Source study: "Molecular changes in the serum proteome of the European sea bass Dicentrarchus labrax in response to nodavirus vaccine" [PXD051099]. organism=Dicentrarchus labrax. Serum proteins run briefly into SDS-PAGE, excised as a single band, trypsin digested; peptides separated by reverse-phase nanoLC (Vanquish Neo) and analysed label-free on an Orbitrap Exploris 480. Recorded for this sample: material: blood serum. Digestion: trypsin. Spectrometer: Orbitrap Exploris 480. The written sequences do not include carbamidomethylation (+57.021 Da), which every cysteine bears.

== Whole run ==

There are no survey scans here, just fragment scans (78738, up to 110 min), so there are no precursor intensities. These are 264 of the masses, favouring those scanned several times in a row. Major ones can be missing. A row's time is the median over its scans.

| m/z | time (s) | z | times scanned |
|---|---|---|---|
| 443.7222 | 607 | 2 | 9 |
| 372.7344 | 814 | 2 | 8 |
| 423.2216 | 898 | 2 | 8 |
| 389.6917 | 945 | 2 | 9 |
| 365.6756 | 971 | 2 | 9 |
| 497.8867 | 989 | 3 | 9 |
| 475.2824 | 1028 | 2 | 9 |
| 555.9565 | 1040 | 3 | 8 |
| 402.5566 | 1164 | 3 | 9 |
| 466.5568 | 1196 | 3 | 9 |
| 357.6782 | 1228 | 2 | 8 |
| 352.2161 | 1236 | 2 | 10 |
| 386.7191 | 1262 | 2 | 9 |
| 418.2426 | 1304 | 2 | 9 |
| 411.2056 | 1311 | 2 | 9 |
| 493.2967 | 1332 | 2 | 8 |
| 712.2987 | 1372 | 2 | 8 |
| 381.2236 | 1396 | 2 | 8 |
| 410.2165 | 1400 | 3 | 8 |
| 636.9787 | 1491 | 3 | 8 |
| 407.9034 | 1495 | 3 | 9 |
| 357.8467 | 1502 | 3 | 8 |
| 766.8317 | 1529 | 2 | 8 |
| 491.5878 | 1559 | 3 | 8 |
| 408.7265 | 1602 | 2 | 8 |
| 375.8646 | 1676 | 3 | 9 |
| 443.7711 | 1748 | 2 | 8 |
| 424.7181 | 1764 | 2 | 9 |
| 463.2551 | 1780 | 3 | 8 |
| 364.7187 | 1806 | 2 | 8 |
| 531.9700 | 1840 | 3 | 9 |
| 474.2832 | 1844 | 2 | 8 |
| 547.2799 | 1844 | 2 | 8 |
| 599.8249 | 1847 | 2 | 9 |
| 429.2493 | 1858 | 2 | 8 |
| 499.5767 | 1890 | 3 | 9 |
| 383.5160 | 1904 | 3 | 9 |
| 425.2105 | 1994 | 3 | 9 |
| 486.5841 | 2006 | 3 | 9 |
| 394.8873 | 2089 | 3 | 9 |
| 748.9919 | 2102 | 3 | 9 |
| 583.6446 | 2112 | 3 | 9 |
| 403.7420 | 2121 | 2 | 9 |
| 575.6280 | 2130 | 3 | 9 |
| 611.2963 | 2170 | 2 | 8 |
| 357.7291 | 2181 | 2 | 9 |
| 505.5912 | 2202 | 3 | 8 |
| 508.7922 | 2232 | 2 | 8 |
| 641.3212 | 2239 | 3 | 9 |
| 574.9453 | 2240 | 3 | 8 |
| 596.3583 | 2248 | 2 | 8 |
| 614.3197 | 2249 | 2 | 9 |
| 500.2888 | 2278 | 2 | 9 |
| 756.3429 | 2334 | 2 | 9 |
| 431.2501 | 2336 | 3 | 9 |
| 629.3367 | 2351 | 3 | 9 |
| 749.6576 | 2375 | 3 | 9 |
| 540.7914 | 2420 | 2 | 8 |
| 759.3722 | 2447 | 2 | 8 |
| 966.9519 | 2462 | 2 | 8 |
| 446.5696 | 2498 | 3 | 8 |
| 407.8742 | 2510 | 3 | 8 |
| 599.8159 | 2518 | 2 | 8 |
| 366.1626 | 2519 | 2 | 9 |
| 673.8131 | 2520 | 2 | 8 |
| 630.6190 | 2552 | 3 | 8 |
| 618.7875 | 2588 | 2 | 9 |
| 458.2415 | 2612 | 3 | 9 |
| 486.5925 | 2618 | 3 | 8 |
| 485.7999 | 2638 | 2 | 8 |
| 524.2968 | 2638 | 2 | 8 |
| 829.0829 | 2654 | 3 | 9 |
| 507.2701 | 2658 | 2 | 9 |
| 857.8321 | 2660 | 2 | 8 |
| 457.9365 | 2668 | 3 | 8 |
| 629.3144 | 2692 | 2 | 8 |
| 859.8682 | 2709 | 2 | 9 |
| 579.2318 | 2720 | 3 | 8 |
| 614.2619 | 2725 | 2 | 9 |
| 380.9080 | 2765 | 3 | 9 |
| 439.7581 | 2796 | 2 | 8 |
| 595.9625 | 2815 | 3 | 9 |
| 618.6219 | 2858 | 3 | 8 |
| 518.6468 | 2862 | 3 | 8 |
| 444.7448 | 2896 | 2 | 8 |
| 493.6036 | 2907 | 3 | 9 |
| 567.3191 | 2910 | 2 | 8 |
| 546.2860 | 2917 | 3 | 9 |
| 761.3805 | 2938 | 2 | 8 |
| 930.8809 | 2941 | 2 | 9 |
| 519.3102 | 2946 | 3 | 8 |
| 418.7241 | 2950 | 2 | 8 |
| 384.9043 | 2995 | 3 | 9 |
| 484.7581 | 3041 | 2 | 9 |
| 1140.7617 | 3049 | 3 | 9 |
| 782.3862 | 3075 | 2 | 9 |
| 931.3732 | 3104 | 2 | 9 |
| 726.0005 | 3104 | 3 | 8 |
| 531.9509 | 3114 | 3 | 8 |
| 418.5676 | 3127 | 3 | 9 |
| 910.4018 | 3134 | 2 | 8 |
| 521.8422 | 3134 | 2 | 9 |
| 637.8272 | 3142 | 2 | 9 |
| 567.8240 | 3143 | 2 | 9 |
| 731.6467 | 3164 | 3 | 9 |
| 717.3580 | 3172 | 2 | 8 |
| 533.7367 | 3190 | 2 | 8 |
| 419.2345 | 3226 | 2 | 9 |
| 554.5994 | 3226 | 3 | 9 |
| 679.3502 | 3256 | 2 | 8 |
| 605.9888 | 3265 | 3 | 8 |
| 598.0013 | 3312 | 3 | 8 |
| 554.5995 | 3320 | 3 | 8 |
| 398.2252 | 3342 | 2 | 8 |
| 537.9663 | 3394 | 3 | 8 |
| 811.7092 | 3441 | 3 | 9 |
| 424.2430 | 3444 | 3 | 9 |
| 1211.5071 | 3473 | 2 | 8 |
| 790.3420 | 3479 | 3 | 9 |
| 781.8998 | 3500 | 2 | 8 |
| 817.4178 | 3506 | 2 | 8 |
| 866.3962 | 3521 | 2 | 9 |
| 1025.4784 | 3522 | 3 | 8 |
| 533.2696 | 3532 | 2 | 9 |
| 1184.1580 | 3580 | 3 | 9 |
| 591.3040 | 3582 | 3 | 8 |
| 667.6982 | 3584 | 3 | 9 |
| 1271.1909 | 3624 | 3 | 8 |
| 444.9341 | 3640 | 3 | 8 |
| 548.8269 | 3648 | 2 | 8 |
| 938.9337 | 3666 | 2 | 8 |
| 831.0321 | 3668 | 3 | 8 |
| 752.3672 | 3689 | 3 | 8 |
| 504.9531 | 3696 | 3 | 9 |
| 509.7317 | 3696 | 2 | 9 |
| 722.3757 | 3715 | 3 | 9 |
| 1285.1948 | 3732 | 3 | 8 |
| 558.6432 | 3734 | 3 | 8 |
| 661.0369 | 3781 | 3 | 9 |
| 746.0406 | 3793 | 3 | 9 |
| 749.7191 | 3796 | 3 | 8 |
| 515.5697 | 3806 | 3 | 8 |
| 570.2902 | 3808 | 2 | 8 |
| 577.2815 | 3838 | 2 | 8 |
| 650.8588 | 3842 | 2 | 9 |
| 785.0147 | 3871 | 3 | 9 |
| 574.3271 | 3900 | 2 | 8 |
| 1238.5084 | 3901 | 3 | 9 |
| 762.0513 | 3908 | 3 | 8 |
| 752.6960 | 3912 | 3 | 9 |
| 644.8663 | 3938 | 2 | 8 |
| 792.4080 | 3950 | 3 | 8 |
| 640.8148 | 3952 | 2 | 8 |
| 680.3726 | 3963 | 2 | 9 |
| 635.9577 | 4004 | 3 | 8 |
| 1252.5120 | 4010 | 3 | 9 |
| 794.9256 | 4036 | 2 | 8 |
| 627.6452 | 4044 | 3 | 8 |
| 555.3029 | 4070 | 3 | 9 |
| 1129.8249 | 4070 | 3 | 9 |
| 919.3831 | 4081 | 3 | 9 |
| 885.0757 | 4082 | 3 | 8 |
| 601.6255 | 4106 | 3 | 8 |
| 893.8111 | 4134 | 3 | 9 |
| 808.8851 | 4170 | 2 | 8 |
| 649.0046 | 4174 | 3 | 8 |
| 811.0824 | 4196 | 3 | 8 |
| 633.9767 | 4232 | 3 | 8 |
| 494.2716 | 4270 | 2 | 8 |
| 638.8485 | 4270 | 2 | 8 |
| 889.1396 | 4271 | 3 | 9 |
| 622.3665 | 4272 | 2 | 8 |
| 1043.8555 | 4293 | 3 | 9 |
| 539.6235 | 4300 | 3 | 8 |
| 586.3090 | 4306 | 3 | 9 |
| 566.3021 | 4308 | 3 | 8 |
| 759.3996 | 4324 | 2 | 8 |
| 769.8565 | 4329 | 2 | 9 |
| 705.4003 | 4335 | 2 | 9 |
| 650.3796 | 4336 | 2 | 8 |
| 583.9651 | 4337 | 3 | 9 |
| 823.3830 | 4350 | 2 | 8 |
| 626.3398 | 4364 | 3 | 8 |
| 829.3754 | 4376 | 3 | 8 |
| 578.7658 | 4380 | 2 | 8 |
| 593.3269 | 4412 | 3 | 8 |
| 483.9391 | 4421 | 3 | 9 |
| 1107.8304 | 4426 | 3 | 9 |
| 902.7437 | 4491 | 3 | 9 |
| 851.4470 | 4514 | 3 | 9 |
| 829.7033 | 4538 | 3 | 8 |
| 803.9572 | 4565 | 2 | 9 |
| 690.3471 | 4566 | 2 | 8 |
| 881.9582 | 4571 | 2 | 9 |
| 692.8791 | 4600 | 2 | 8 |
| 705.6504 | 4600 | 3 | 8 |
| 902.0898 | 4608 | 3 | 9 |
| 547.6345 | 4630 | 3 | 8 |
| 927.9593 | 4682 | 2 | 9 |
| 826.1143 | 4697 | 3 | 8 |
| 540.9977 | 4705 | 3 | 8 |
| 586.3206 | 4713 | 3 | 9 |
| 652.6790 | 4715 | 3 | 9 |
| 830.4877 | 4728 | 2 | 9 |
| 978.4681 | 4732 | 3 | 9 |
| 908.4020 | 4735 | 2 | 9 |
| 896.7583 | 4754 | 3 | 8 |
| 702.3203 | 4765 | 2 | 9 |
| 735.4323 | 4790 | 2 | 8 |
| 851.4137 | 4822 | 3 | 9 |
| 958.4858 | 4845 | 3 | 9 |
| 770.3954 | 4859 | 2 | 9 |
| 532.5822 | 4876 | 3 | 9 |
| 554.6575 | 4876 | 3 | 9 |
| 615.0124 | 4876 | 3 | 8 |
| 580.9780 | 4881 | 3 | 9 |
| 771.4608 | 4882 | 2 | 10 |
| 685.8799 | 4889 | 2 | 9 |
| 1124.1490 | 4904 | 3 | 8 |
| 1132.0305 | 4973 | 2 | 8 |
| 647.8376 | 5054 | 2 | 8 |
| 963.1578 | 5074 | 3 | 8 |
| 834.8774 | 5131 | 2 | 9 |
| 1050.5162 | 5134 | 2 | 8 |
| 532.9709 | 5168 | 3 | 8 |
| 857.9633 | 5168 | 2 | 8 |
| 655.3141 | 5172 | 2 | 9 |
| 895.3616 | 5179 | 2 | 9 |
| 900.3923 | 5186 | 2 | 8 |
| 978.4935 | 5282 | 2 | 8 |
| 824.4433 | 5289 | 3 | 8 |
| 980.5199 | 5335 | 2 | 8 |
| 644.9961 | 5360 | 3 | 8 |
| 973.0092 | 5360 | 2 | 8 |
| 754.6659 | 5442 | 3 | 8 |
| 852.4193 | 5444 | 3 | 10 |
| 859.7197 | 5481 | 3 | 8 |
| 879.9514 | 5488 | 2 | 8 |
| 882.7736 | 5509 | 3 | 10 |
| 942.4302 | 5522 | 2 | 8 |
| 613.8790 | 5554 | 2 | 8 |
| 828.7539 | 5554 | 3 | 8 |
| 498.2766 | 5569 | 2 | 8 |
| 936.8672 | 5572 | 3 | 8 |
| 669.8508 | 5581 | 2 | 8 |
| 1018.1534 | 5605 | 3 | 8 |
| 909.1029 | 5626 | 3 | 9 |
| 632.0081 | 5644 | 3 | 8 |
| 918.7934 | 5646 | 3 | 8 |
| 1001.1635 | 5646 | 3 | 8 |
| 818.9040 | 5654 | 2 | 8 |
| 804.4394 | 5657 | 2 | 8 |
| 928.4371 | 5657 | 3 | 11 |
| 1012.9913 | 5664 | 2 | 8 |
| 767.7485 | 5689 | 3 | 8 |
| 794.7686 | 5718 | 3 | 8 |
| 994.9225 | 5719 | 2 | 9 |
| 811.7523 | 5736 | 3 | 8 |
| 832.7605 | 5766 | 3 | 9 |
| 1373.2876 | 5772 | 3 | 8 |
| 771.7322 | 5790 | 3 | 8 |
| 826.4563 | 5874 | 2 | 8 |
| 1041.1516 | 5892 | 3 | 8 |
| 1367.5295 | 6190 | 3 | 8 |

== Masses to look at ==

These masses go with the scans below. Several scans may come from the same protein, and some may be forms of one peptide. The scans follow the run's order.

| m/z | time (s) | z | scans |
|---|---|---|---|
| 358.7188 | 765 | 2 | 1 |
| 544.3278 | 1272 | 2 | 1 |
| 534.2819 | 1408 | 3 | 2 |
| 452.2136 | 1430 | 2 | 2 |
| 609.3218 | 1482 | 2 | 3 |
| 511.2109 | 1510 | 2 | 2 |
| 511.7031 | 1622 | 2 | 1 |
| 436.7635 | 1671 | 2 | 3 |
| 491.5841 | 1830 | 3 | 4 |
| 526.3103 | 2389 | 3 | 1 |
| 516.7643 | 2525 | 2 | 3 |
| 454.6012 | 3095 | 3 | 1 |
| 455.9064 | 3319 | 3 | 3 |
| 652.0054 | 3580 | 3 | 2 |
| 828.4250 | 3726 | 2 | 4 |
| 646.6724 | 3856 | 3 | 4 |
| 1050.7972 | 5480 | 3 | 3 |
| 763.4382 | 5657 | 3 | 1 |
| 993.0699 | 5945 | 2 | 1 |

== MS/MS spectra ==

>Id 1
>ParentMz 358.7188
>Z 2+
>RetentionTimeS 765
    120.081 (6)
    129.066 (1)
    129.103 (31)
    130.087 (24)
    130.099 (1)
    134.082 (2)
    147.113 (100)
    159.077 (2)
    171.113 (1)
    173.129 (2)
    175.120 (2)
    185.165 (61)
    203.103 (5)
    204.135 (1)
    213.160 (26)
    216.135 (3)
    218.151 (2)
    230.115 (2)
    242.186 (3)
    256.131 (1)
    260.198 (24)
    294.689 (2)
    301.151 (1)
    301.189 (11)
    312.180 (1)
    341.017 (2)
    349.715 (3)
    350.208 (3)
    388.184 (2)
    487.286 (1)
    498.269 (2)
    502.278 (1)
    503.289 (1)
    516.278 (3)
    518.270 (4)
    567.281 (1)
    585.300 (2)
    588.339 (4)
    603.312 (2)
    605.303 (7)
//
Matched peaks: y1-H2O (129.10), y1-NH3 (130.09), y1 (147.11), y2 (204.14), y3 (301.19), prec-H2O++ (349.72), prec-NH3++ (350.21), y5 (487.29), y6 (588.34)
Match: KTSVPGK (98%)
Protein: Zgc:153704 (A0A8P4GUE9)

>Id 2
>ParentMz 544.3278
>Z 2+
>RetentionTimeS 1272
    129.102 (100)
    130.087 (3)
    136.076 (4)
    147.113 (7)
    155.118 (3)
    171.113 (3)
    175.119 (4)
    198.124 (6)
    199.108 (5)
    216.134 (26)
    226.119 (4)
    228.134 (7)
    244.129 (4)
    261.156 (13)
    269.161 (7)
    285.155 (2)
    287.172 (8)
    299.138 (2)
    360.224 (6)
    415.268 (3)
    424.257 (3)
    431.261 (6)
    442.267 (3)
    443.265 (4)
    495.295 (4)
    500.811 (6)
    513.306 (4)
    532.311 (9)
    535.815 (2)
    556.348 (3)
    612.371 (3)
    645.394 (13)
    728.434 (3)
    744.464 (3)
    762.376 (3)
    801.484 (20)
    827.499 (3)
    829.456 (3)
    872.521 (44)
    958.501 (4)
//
Matched peaks: y1-H2O (129.10), y1-NH3 (130.09), y1 (147.11), internal-AV (171.11), b2-H2O (198.12), b2-NH3 (199.11), b2 (216.13), internal-AGV (228.13), y2-NH3 (244.13), y2 (261.16), b3-H2O (269.16), internal-AVN (285.16), b3 (287.17), y3 (360.22), a5 (415.27), y4 (431.26), b5 (443.27), y10++ (500.81), y5 (532.31), prec-NH3++ (535.82), b6 (556.35), y6 (645.39), b8 (728.43), y7 (744.46), y8 (801.48), b9 (827.50), y9 (872.52)
Match: SKAGVLTAVNK (99%)
Protein: Zgc:153704 (A0A8P4GUE9)

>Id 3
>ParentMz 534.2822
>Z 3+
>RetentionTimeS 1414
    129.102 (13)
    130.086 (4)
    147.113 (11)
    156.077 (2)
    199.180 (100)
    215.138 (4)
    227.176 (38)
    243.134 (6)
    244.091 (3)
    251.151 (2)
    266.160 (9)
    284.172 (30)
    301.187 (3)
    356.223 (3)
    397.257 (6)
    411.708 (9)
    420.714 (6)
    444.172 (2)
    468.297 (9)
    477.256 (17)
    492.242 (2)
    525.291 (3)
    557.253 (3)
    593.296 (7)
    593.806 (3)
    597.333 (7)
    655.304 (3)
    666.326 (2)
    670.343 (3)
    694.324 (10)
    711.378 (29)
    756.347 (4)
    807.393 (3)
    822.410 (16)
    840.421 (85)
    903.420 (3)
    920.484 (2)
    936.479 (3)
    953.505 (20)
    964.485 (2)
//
Matched peaks: y4 (492.24), y10++ (593.30), y5 (655.30), y6 (756.35), y7 (903.42)
Match: KTSVPGKFTYTSER (90%)
Protein: Zgc:153704 (A0A8P4GUE9)

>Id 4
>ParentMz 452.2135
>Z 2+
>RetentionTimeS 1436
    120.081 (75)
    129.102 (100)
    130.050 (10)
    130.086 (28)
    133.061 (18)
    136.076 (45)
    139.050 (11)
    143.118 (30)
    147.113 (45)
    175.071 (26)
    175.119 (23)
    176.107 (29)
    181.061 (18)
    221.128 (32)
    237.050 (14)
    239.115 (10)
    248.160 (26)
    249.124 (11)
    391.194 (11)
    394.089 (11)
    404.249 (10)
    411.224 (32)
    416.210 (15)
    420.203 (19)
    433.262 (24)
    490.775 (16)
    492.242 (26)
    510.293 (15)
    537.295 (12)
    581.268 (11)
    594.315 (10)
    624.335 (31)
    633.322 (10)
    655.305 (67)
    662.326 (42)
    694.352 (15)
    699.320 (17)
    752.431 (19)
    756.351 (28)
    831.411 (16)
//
Relative to scan 3, the neutral mass is about 697.41 Da lighter. Recurring here: that scan's y4, y5 and y6.
Matched peaks: imm. F (120.08), imm. Y (136.08), y1 (175.12), a2 (221.13), b2 (249.12), y3 (391.19), y4 (492.24), y5 (655.31), y6 (756.35)
Match: FTYTSER (99%)
Protein: Zgc:153704 (A0A8P4GUE9)

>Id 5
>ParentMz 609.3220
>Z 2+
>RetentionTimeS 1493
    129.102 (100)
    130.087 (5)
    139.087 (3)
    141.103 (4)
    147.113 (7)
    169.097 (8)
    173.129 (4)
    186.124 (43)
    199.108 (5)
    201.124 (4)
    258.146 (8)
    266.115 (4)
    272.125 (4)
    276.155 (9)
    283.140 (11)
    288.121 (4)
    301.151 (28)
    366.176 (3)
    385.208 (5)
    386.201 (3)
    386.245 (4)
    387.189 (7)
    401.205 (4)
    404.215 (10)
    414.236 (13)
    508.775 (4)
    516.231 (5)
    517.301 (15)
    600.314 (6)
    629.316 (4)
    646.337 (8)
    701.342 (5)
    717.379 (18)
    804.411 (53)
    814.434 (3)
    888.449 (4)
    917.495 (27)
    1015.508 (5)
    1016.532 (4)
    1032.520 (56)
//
Matched peaks: y1-H2O (129.10), y1-NH3 (130.09), y1 (147.11), b2-NH3 (169.10), internal-LS-CO (173.13), b2 (186.12), internal-LS (201.12), y2-H2O (258.15), y2 (276.16), b3-H2O (283.14), internal-SAE (288.12), b3 (301.15), y3-H2O (386.20), y3-NH3 (387.19), internal-LSAE (401.21), y3 (404.22), b4 (414.24), y4 (517.30), prec-H2O++ (600.31), y5-NH3 (629.32), y5 (646.34), b7 (701.34), y6 (717.38), y7 (804.41), b8 (814.43), y8 (917.50), y9 (1032.52)
Match: GKDLSAELQEK (99%)
Protein: Zgc:153704 (A0A8P4GUE9)

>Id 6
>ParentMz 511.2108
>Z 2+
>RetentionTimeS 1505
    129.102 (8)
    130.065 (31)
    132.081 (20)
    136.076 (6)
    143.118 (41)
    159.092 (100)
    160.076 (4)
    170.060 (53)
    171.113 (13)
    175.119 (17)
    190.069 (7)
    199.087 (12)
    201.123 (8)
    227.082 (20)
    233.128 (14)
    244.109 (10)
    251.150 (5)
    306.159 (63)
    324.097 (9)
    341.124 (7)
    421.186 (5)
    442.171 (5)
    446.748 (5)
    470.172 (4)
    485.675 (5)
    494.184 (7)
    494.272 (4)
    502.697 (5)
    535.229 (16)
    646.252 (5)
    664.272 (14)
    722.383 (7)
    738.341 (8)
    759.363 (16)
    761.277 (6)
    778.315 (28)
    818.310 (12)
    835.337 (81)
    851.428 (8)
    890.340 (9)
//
Matched peaks: imm. W (159.09), y1 (175.12), b2 (244.11), y2 (306.16), b3-NH3 (341.12), y3 (421.19), b4-NH3 (470.17), prec-NH3++ (502.70), y4 (535.23), y5 (664.27), y6 (778.32), y7-NH3 (818.31), y7 (835.34)
Match: WGNENDMR (99%)
Protein: Zgc:153704 (A0A8P4GUE9)

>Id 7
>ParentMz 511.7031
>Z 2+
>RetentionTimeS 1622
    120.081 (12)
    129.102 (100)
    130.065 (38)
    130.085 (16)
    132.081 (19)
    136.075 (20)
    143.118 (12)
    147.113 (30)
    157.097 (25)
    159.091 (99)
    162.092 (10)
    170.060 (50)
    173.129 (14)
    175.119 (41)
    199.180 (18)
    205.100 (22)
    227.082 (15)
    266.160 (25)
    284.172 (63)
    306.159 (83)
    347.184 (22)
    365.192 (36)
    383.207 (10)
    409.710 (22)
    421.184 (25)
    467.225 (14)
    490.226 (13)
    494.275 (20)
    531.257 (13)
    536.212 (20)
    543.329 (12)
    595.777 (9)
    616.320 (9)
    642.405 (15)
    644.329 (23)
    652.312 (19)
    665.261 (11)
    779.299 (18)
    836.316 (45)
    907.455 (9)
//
Relative to scan 6, the neutral mass is about 0.98 Da heavier. Shared peaks include scan 6's y1, y2 and y3. Moved by the same mass: scan 6's y4 to 536.21, y5 to 665.26, y6 to 779.30, y7 to 836.32.
Matched peaks: imm. W (159.09), y1 (175.12), y2 (306.16), y3 (421.18), y4 (536.21), y5 (665.26), y6 (779.30), y7 (836.32)
Match: WGNEN(+0.98)DMR (99%)
Protein: Zgc:153704 (A0A8P4GUE9)

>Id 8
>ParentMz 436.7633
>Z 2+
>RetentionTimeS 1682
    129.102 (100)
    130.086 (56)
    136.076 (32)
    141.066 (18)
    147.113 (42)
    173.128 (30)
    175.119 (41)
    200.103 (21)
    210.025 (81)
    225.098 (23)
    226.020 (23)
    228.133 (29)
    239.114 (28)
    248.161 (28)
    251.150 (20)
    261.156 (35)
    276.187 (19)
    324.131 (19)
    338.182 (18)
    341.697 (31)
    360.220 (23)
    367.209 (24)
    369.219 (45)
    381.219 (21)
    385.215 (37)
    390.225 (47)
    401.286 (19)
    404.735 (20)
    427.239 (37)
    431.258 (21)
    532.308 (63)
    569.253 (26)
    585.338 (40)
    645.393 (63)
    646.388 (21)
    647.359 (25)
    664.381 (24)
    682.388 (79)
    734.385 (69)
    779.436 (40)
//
Against scan 2, this peptide measures about 215.13 Da lighter. Recurring here: that scan's y1, y2, y3, y4, y5 and y6. Shifted by that mass: scan 2's b5 to 228.13 (b3 here).
Matched peaks: y1-H2O (129.10), y1-NH3 (130.09), y1 (147.11), b3 (228.13), y2 (261.16), y3 (360.22), y4 (431.26), y5 (532.31), y6 (645.39)
Match: AGVLTAVNK (99%)
Protein: Zgc:153704 (A0A8P4GUE9)

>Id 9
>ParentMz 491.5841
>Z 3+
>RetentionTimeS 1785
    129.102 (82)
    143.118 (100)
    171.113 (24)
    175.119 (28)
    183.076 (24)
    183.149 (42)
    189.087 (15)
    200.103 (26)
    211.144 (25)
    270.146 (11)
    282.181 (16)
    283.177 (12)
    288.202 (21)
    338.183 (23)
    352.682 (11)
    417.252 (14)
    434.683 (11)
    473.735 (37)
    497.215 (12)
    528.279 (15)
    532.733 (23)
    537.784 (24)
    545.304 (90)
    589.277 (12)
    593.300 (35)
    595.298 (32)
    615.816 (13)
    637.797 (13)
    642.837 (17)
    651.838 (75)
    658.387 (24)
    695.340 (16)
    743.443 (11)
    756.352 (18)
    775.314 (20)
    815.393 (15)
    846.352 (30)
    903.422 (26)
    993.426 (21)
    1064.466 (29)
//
Compared with scan 3, this peptide measures about 128.09 Da lighter. Recurring here: that scan's y6, y7 and y10++.
Matched peaks: y1 (175.12), b2 (189.09), b3-H2O (270.15), y10++ (593.30), y11++ (642.84), y6 (756.35), y7 (903.42)
Match: TSVPGKFTYTSER (90%)
Protein: Zgc:153704 (A0A8P4GUE9)
Probably co-isolated: AQPLAFASSHECR [z=3] - b2 (200.10), y6 (775.31), y7 (846.35), y8 (993.43), y9 (1064.47)

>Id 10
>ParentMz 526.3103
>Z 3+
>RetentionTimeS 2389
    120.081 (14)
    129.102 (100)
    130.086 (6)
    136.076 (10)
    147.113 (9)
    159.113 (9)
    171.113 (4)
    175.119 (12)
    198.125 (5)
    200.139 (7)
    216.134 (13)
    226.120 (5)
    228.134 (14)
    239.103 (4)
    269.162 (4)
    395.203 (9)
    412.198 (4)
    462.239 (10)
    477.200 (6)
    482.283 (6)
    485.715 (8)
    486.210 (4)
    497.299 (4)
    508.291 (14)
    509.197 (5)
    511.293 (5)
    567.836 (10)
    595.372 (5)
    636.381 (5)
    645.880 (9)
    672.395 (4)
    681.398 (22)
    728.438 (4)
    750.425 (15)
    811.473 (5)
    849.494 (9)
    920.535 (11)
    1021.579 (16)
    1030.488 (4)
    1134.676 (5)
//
Against scan 2, the neutral mass is about 489.27 Da heavier. Recurring here: that scan's b2. Shifted by that mass: scan 2's y1 to 636.38 (y5 here), y2 to 750.43 (y6 here), y3 to 849.49 (y7 here), y4 to 920.54 (y8 here), y5 to 1021.58 (y9 here).
Matched peaks: imm. Y (136.08), internal-AV (171.11), y1 (175.12), b2-H2O (198.13), internal-KA (200.14), b2 (216.13), internal-AGV (228.13), b3-H2O (269.16), y3 (395.20), y14+++ (497.30), y4 (508.29), y9++ (511.29), y10++ (567.84), y5 (636.38), y12++ (645.88), y13-H2O++ (672.40), y13++ (681.40), y6 (750.43), y7 (849.49), y8 (920.54), y9 (1021.58)
Match: SKAGVLTAVNKLYGR (99%)
Protein: Zgc:153704 (A0A8P4GUE9)

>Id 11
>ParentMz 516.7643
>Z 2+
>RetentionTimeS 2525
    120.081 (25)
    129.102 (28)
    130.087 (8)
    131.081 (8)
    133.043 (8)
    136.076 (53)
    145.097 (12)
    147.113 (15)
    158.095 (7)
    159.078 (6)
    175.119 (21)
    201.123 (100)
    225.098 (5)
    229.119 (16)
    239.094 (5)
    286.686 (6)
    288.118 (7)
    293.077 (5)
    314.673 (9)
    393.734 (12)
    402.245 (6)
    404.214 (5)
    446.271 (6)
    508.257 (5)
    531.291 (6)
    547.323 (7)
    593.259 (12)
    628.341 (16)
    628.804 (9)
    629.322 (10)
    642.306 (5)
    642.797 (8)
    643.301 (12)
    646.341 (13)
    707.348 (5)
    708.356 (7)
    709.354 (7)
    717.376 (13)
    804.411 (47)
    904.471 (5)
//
Relative to scan 5, the neutral mass is about 185.12 Da lighter. The peaks in common include scan 5's y1, y3, y5, y6 and y7. Moved by the same mass: that scan's b4 to 229.12 (b2 here).
Matched peaks: y1-H2O (129.10), y1-NH3 (130.09), internal-SA-CO (131.08), y1 (147.11), internal-SA (159.08), a2 (201.12), b2 (229.12), internal-SAE (288.12), y3 (404.21), y5 (646.34), y6 (717.38), y7 (804.41)
Match: DLSAELQEK (99%)
Protein: Zgc:153704 (A0A8P4GUE9)

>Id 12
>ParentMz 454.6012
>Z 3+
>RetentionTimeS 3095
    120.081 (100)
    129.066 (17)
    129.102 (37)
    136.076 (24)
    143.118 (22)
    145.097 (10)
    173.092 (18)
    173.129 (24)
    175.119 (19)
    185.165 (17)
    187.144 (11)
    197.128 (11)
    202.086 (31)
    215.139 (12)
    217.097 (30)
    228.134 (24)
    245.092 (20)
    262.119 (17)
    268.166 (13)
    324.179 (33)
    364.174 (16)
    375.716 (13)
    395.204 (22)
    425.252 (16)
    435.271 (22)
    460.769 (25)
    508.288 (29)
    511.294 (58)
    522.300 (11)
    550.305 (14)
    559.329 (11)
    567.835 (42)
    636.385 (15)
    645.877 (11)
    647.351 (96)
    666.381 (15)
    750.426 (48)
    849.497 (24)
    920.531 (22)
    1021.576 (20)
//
Relative to scan 10, this peptide measures about 215.13 Da lighter. Shared peaks include that scan's y5, y6, y7, y8, y9, y9++, y10++ and y12++.
Matched peaks: b2 (129.07), imm. Y (136.08), internal-TA-CO (145.10), internal-TA (173.09), y1 (175.12), internal-LT-CO (187.14), internal-LT-H2O (197.13), internal-LT (215.14), b3 (228.13), y6++ (375.72), y3 (395.20), y7++ (425.25), y8++ (460.77), y4 (508.29), y9++ (511.29), y10++ (567.84), y5 (636.39), y12++ (645.88), y6 (750.43), y7 (849.50), y8 (920.53), y9 (1021.58)
Match: AGVLTAVNKLYGR (99%)
Protein: Zgc:153704 (A0A8P4GUE9)

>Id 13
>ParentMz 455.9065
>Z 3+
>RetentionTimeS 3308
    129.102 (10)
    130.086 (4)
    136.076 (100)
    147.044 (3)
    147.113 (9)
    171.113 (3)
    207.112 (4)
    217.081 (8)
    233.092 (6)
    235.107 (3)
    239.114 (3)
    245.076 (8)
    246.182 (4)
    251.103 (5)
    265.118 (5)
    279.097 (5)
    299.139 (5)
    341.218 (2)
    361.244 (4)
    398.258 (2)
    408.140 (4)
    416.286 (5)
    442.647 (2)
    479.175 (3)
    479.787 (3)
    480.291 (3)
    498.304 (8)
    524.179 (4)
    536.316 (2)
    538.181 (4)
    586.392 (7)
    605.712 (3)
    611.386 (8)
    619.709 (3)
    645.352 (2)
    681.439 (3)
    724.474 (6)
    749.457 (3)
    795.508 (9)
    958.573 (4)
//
Matched peaks: y1-H2O (129.10), y1-NH3 (130.09), imm. Y (136.08), y1 (147.11), internal-YA-CO (207.11), internal-DE-CO (217.08), internal-YA (235.11), internal-HT (239.11), internal-DE (245.08), a2 (251.10), b2 (279.10), y3 (361.24), y7++ (398.26), b3 (408.14), internal-DEYA (479.18), y8++ (479.79), y4-H2O (480.29), y4 (498.30), y5 (611.39), y6 (724.47), y7 (795.51), y8 (958.57)
Match: YDEYALIHTIK (99%)
Protein: Zgc:153704 (A0A8P4GUE9)

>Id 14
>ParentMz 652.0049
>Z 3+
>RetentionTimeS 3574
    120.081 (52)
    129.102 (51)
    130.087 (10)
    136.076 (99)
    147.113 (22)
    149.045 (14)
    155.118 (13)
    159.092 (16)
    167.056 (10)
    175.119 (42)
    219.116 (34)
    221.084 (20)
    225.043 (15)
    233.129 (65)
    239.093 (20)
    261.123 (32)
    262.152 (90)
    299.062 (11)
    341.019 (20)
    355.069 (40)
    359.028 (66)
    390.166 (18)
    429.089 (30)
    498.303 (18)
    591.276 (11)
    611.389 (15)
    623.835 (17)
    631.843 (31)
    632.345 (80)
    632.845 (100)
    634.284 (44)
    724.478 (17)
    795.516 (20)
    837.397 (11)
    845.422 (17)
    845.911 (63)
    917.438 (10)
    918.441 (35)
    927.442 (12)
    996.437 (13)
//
Compared with scan 13, this peptide measures about 588.30 Da heavier. The peaks in common include scan 13's y1, y4, y5, y6 and y7. Shifted by that mass: scan 13's b3 to 996.44 (b8 here).
Matched peaks: y1-H2O (129.10), y1-NH3 (130.09), imm. Y (136.08), y1 (147.11), a2 (219.12), y4 (498.30), y5 (611.39), y6 (724.48), y7 (795.52), b8 (996.44)
Match: M(+15.99)VDVKYDEYALIHTIK (90%)
Protein: Zgc:153704 (A0A8P4GUE9)

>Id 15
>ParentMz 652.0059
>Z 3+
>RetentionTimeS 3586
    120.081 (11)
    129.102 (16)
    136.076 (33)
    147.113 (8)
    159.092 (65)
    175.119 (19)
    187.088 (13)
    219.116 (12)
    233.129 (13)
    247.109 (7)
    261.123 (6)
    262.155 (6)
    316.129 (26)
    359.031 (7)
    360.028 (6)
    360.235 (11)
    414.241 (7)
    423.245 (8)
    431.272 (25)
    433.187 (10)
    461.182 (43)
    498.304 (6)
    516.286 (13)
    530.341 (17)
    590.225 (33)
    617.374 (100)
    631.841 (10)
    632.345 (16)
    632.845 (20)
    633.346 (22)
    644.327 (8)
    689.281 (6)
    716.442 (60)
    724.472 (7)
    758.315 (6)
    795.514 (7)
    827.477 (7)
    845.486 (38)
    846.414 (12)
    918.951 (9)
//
The same precursor as scan 14 and at about the same time. Shared peaks include scan 14's y1, y4, y6 and y7.
Matched peaks: y1-H2O (129.10), imm. Y (136.08), y1 (147.11), a2 (219.12), b2 (247.11), y4 (498.30), y6 (724.47), y7 (795.51)
Match: M(+15.99)VDVKYDEYALIHTIK (90%)
Protein: Zgc:153704 (A0A8P4GUE9)

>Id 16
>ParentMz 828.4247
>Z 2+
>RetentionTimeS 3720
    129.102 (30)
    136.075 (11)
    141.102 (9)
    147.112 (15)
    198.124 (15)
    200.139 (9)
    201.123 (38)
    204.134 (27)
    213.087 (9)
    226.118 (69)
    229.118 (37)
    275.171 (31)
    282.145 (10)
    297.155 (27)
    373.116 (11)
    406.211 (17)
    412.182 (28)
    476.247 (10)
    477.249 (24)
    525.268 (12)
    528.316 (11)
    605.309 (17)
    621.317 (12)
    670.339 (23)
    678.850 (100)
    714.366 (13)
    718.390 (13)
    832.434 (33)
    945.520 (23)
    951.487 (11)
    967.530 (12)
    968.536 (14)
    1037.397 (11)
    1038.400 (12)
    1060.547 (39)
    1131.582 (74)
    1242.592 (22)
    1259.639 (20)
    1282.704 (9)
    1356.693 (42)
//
Matched peaks: y1-H2O (129.10), y1 (147.11), internal-PQ-CO (198.12), a2 (201.12), y2 (204.13), internal-PQ (226.12), b2 (229.12), y3 (275.17), b3-H2O (282.15), internal-APQ (297.16), y4 (406.21), internal-PQAD (412.18), y5 (477.25), b5 (525.27), y6 (605.31), y12-H2O++ (621.32), y13-NH3++ (670.34), y13++ (678.85), y14++ (714.37), y7 (718.39), y8 (832.43), y9 (945.52), y10 (1060.55), y11 (1131.58), y12 (1259.64), y13 (1356.69)
Match: EVAPQADINLQAMAGK (99%)
Protein: Zgc:153704 (A0A8P4GUE9)

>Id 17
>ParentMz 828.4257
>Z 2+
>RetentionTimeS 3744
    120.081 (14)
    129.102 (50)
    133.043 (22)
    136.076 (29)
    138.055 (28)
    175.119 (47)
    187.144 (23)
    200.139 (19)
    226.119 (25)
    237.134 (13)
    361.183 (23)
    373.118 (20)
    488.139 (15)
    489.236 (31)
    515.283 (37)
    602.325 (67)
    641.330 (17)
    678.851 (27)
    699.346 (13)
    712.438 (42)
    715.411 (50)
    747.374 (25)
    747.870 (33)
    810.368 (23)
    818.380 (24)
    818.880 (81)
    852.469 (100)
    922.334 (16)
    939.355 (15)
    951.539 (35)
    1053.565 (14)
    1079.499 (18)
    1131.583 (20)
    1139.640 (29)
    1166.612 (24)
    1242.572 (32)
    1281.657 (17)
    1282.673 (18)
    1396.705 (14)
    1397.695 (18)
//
Matched peaks: y1-H2O (129.10), y13++ (678.85), y11 (1131.58)
Match: EVAPQADINLQAMAGK (60%); other (40%)
Protein: Zgc:153704 (A0A8P4GUE9), if the peptide is right

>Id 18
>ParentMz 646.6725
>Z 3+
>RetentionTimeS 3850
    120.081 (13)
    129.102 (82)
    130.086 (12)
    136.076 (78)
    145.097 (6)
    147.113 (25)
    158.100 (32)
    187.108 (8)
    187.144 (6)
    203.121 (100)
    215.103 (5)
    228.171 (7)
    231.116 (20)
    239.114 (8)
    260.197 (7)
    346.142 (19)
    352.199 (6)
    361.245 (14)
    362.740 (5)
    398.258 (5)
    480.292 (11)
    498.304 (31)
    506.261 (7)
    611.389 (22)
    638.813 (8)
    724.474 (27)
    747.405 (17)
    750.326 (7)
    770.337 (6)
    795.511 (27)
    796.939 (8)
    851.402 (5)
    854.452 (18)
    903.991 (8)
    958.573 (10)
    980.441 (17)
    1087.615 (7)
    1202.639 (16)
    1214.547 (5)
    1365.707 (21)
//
Compared with scan 14, the neutral mass is about 16.00 Da lighter. Recurring here: scan 14's y1, y4, y5, y6 and y7. Shifted by that mass: scan 14's b8 to 980.44.
Matched peaks: y1-H2O (129.10), y1-NH3 (130.09), imm. Y (136.08), y1 (147.11), internal-VD-CO (187.11), a2 (203.12), internal-VD (215.10), internal-VK (228.17), b2 (231.12), internal-HT (239.11), y2 (260.20), b3 (346.14), internal-IHT (352.20), y3 (361.25), y6++ (362.74), y7++ (398.26), y4-H2O (480.29), y4 (498.30), internal-DVKY (506.26), y5 (611.39), y6 (724.47), y12++ (747.41), y7 (795.51), y13++ (796.94), b7 (851.40), y14++ (854.45), y15++ (903.99), y8 (958.57), b8 (980.44), y9 (1087.62), y10 (1202.64), b10 (1214.55), y11 (1365.71)
Match: MVDVKYDEYALIHTIK (99%)
Protein: Zgc:153704 (A0A8P4GUE9)

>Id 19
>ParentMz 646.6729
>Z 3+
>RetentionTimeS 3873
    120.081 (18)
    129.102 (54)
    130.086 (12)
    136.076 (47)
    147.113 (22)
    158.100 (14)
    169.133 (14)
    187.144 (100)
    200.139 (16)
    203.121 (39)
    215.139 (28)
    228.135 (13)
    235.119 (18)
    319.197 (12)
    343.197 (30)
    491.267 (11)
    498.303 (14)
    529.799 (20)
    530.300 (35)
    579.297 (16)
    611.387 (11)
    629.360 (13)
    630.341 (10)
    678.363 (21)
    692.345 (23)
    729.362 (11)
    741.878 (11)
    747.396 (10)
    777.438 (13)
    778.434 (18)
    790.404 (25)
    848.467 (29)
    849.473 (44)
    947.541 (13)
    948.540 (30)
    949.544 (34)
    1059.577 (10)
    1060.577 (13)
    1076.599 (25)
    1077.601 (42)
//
Same precursor as scan 18 and at about the same time. Recurring here: that scan's y1, y4, y5 and y12++.
Matched peaks: y1-H2O (129.10), y1-NH3 (130.09), imm. Y (136.08), y1 (147.11), a2 (203.12), y4 (498.30), y5 (611.39), y12++ (747.40)
Match: MVDVKYDEYALIHTIK (90%)
Protein: Zgc:153704 (A0A8P4GUE9)

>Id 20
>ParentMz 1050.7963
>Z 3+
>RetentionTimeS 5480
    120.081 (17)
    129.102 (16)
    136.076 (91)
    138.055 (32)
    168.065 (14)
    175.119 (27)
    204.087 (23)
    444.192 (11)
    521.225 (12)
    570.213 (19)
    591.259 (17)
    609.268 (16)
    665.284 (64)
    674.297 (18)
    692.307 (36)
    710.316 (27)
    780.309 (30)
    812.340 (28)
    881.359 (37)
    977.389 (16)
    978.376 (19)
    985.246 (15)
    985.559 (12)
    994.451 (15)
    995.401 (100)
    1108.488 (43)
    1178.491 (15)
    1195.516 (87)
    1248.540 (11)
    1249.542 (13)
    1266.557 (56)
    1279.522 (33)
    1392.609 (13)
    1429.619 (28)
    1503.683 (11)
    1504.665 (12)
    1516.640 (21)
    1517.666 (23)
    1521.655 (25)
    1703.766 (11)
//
Matched peaks: imm. F (120.08), imm. Y (136.08), y1 (175.12), b5-H2O (444.19), y3 (521.23), internal-PNADGD (570.21), b6-H2O (591.26), b6 (609.27), y5 (665.28), b7-H2O (692.31), b7 (710.32), y6 (780.31), y7 (881.36), y8-H2O (977.39), y8-NH3 (978.38), y8 (995.40), y9 (1108.49), y10-NH3 (1178.49), y10 (1195.52), y11-H2O (1248.54), y11-H2O isotope (1249.54), y11 (1266.56), b13 (1279.52), b14 (1392.61), y12 (1429.62), y13 (1516.64), b15 (1521.66), b17-H2O (1703.77)
Match: MGTATFTPNADGDLELSYASLNTDGSCWR (99%)
Protein: Zgc:153704 (A0A8P4GUE9)

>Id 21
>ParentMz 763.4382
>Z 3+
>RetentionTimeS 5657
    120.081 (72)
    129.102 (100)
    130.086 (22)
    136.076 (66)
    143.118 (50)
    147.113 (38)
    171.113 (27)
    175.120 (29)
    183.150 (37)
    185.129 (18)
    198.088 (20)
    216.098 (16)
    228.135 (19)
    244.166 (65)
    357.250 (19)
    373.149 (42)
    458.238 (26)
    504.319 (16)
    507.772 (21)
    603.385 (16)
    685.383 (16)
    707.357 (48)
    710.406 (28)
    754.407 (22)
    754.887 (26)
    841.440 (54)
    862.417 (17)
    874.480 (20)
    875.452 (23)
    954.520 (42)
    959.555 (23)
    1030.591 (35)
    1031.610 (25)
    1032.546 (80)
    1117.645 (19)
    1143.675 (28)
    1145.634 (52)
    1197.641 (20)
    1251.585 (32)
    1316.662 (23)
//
Matched peaks: imm. F (120.08), y1-H2O (129.10), y1-NH3 (130.09), y1 (147.11), y2 (244.17), y3 (357.25), y4 (504.32), b9-H2O++ (507.77), y5 (603.39), b7 (874.48), y8 (959.56), y9 (1030.59), b9 (1032.55), y10 (1143.68), b10 (1145.63)
Match: FRQLSLETGILAENIVFLPK (99%)
Protein: Zgc:153704 (A0A8P4GUE9)

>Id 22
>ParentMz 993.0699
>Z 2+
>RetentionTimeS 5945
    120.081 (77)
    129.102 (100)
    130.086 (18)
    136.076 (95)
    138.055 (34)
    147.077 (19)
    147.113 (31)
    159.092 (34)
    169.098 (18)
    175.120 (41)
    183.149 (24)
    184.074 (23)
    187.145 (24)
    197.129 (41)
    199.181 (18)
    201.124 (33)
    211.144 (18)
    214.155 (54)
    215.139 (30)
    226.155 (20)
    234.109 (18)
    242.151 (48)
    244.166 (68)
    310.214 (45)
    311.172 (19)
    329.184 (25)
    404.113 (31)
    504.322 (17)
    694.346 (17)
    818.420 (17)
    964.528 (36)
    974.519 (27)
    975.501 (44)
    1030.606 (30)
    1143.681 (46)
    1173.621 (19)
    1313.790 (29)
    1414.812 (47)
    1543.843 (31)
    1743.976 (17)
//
Against scan 21, the neutral mass is about 303.17 Da lighter. Recurring here: scan 21's y1, y2, y4, y9 and y10.
Matched peaks: imm. F (120.08), y1-H2O (129.10), y1-NH3 (130.09), y1 (147.11), internal-LP-CO (183.15), internal-LS (201.12), internal-LP (211.14), a2 (214.16), y2-H2O (226.16), b2 (242.15), y2 (244.17), b3-H2O (311.17), b3 (329.18), y4 (504.32), y9 (1030.61), y10 (1143.68), y12 (1313.79), y13 (1414.81), y16 (1743.98)
Match: QLSLETGILAENIVFLPK (98%)
Protein: Zgc:153704 (A0A8P4GUE9)

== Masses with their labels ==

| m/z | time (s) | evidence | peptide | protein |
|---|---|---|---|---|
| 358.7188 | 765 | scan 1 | KTSVPGK | Zgc:153704 (A0A8P4GUE9) |
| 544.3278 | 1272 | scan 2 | SKAGVLTAVNK | Zgc:153704 (A0A8P4GUE9) |
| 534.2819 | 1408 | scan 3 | KTSVPGKFTYTSER | Zgc:153704 (A0A8P4GUE9) |
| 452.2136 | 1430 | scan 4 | FTYTSER | Zgc:153704 (A0A8P4GUE9) |
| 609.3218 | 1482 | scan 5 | GKDLSAELQEK | Zgc:153704 (A0A8P4GUE9) |
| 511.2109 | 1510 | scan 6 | WGNENDMR | Zgc:153704 (A0A8P4GUE9) |
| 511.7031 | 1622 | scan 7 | WGNEN(+0.98)DMR | Zgc:153704 (A0A8P4GUE9) |
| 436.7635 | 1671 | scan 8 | AGVLTAVNK | Zgc:153704 (A0A8P4GUE9) |
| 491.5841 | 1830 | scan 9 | TSVPGKFTYTSER | Zgc:153704 (A0A8P4GUE9) |
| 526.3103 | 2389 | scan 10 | SKAGVLTAVNKLYGR | Zgc:153704 (A0A8P4GUE9) |
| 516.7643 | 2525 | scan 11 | DLSAELQEK | Zgc:153704 (A0A8P4GUE9) |
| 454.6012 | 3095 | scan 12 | AGVLTAVNKLYGR | Zgc:153704 (A0A8P4GUE9) |
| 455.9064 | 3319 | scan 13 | YDEYALIHTIK | Zgc:153704 (A0A8P4GUE9) |
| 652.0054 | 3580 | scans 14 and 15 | M(+15.99)VDVKYDEYALIHTIK | Zgc:153704 (A0A8P4GUE9) |
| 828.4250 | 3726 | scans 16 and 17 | EVAPQADINLQAMAGK | Zgc:153704 (A0A8P4GUE9) |
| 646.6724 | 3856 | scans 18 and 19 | MVDVKYDEYALIHTIK | Zgc:153704 (A0A8P4GUE9) |
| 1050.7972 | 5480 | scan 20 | MGTATFTPNADGDLELSYASLNTDGSCWR | Zgc:153704 (A0A8P4GUE9) |
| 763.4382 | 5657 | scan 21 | FRQLSLETGILAENIVFLPK | Zgc:153704 (A0A8P4GUE9) |
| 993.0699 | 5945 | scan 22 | QLSLETGILAENIVFLPK | Zgc:153704 (A0A8P4GUE9) |

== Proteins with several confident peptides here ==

- Scans 1, 2, 3, 4, 5, 6, 7, 8, 9, 10, 11, 12, 13, 14, 15, 16, 18, 19, 20, 21 and 22: 17 peptides of Zgc:153704 (A0A8P4GUE9). These scans cover residues 20-35, 57-85 and 92-175 of its 182 residues. Scan 17 may belong here too.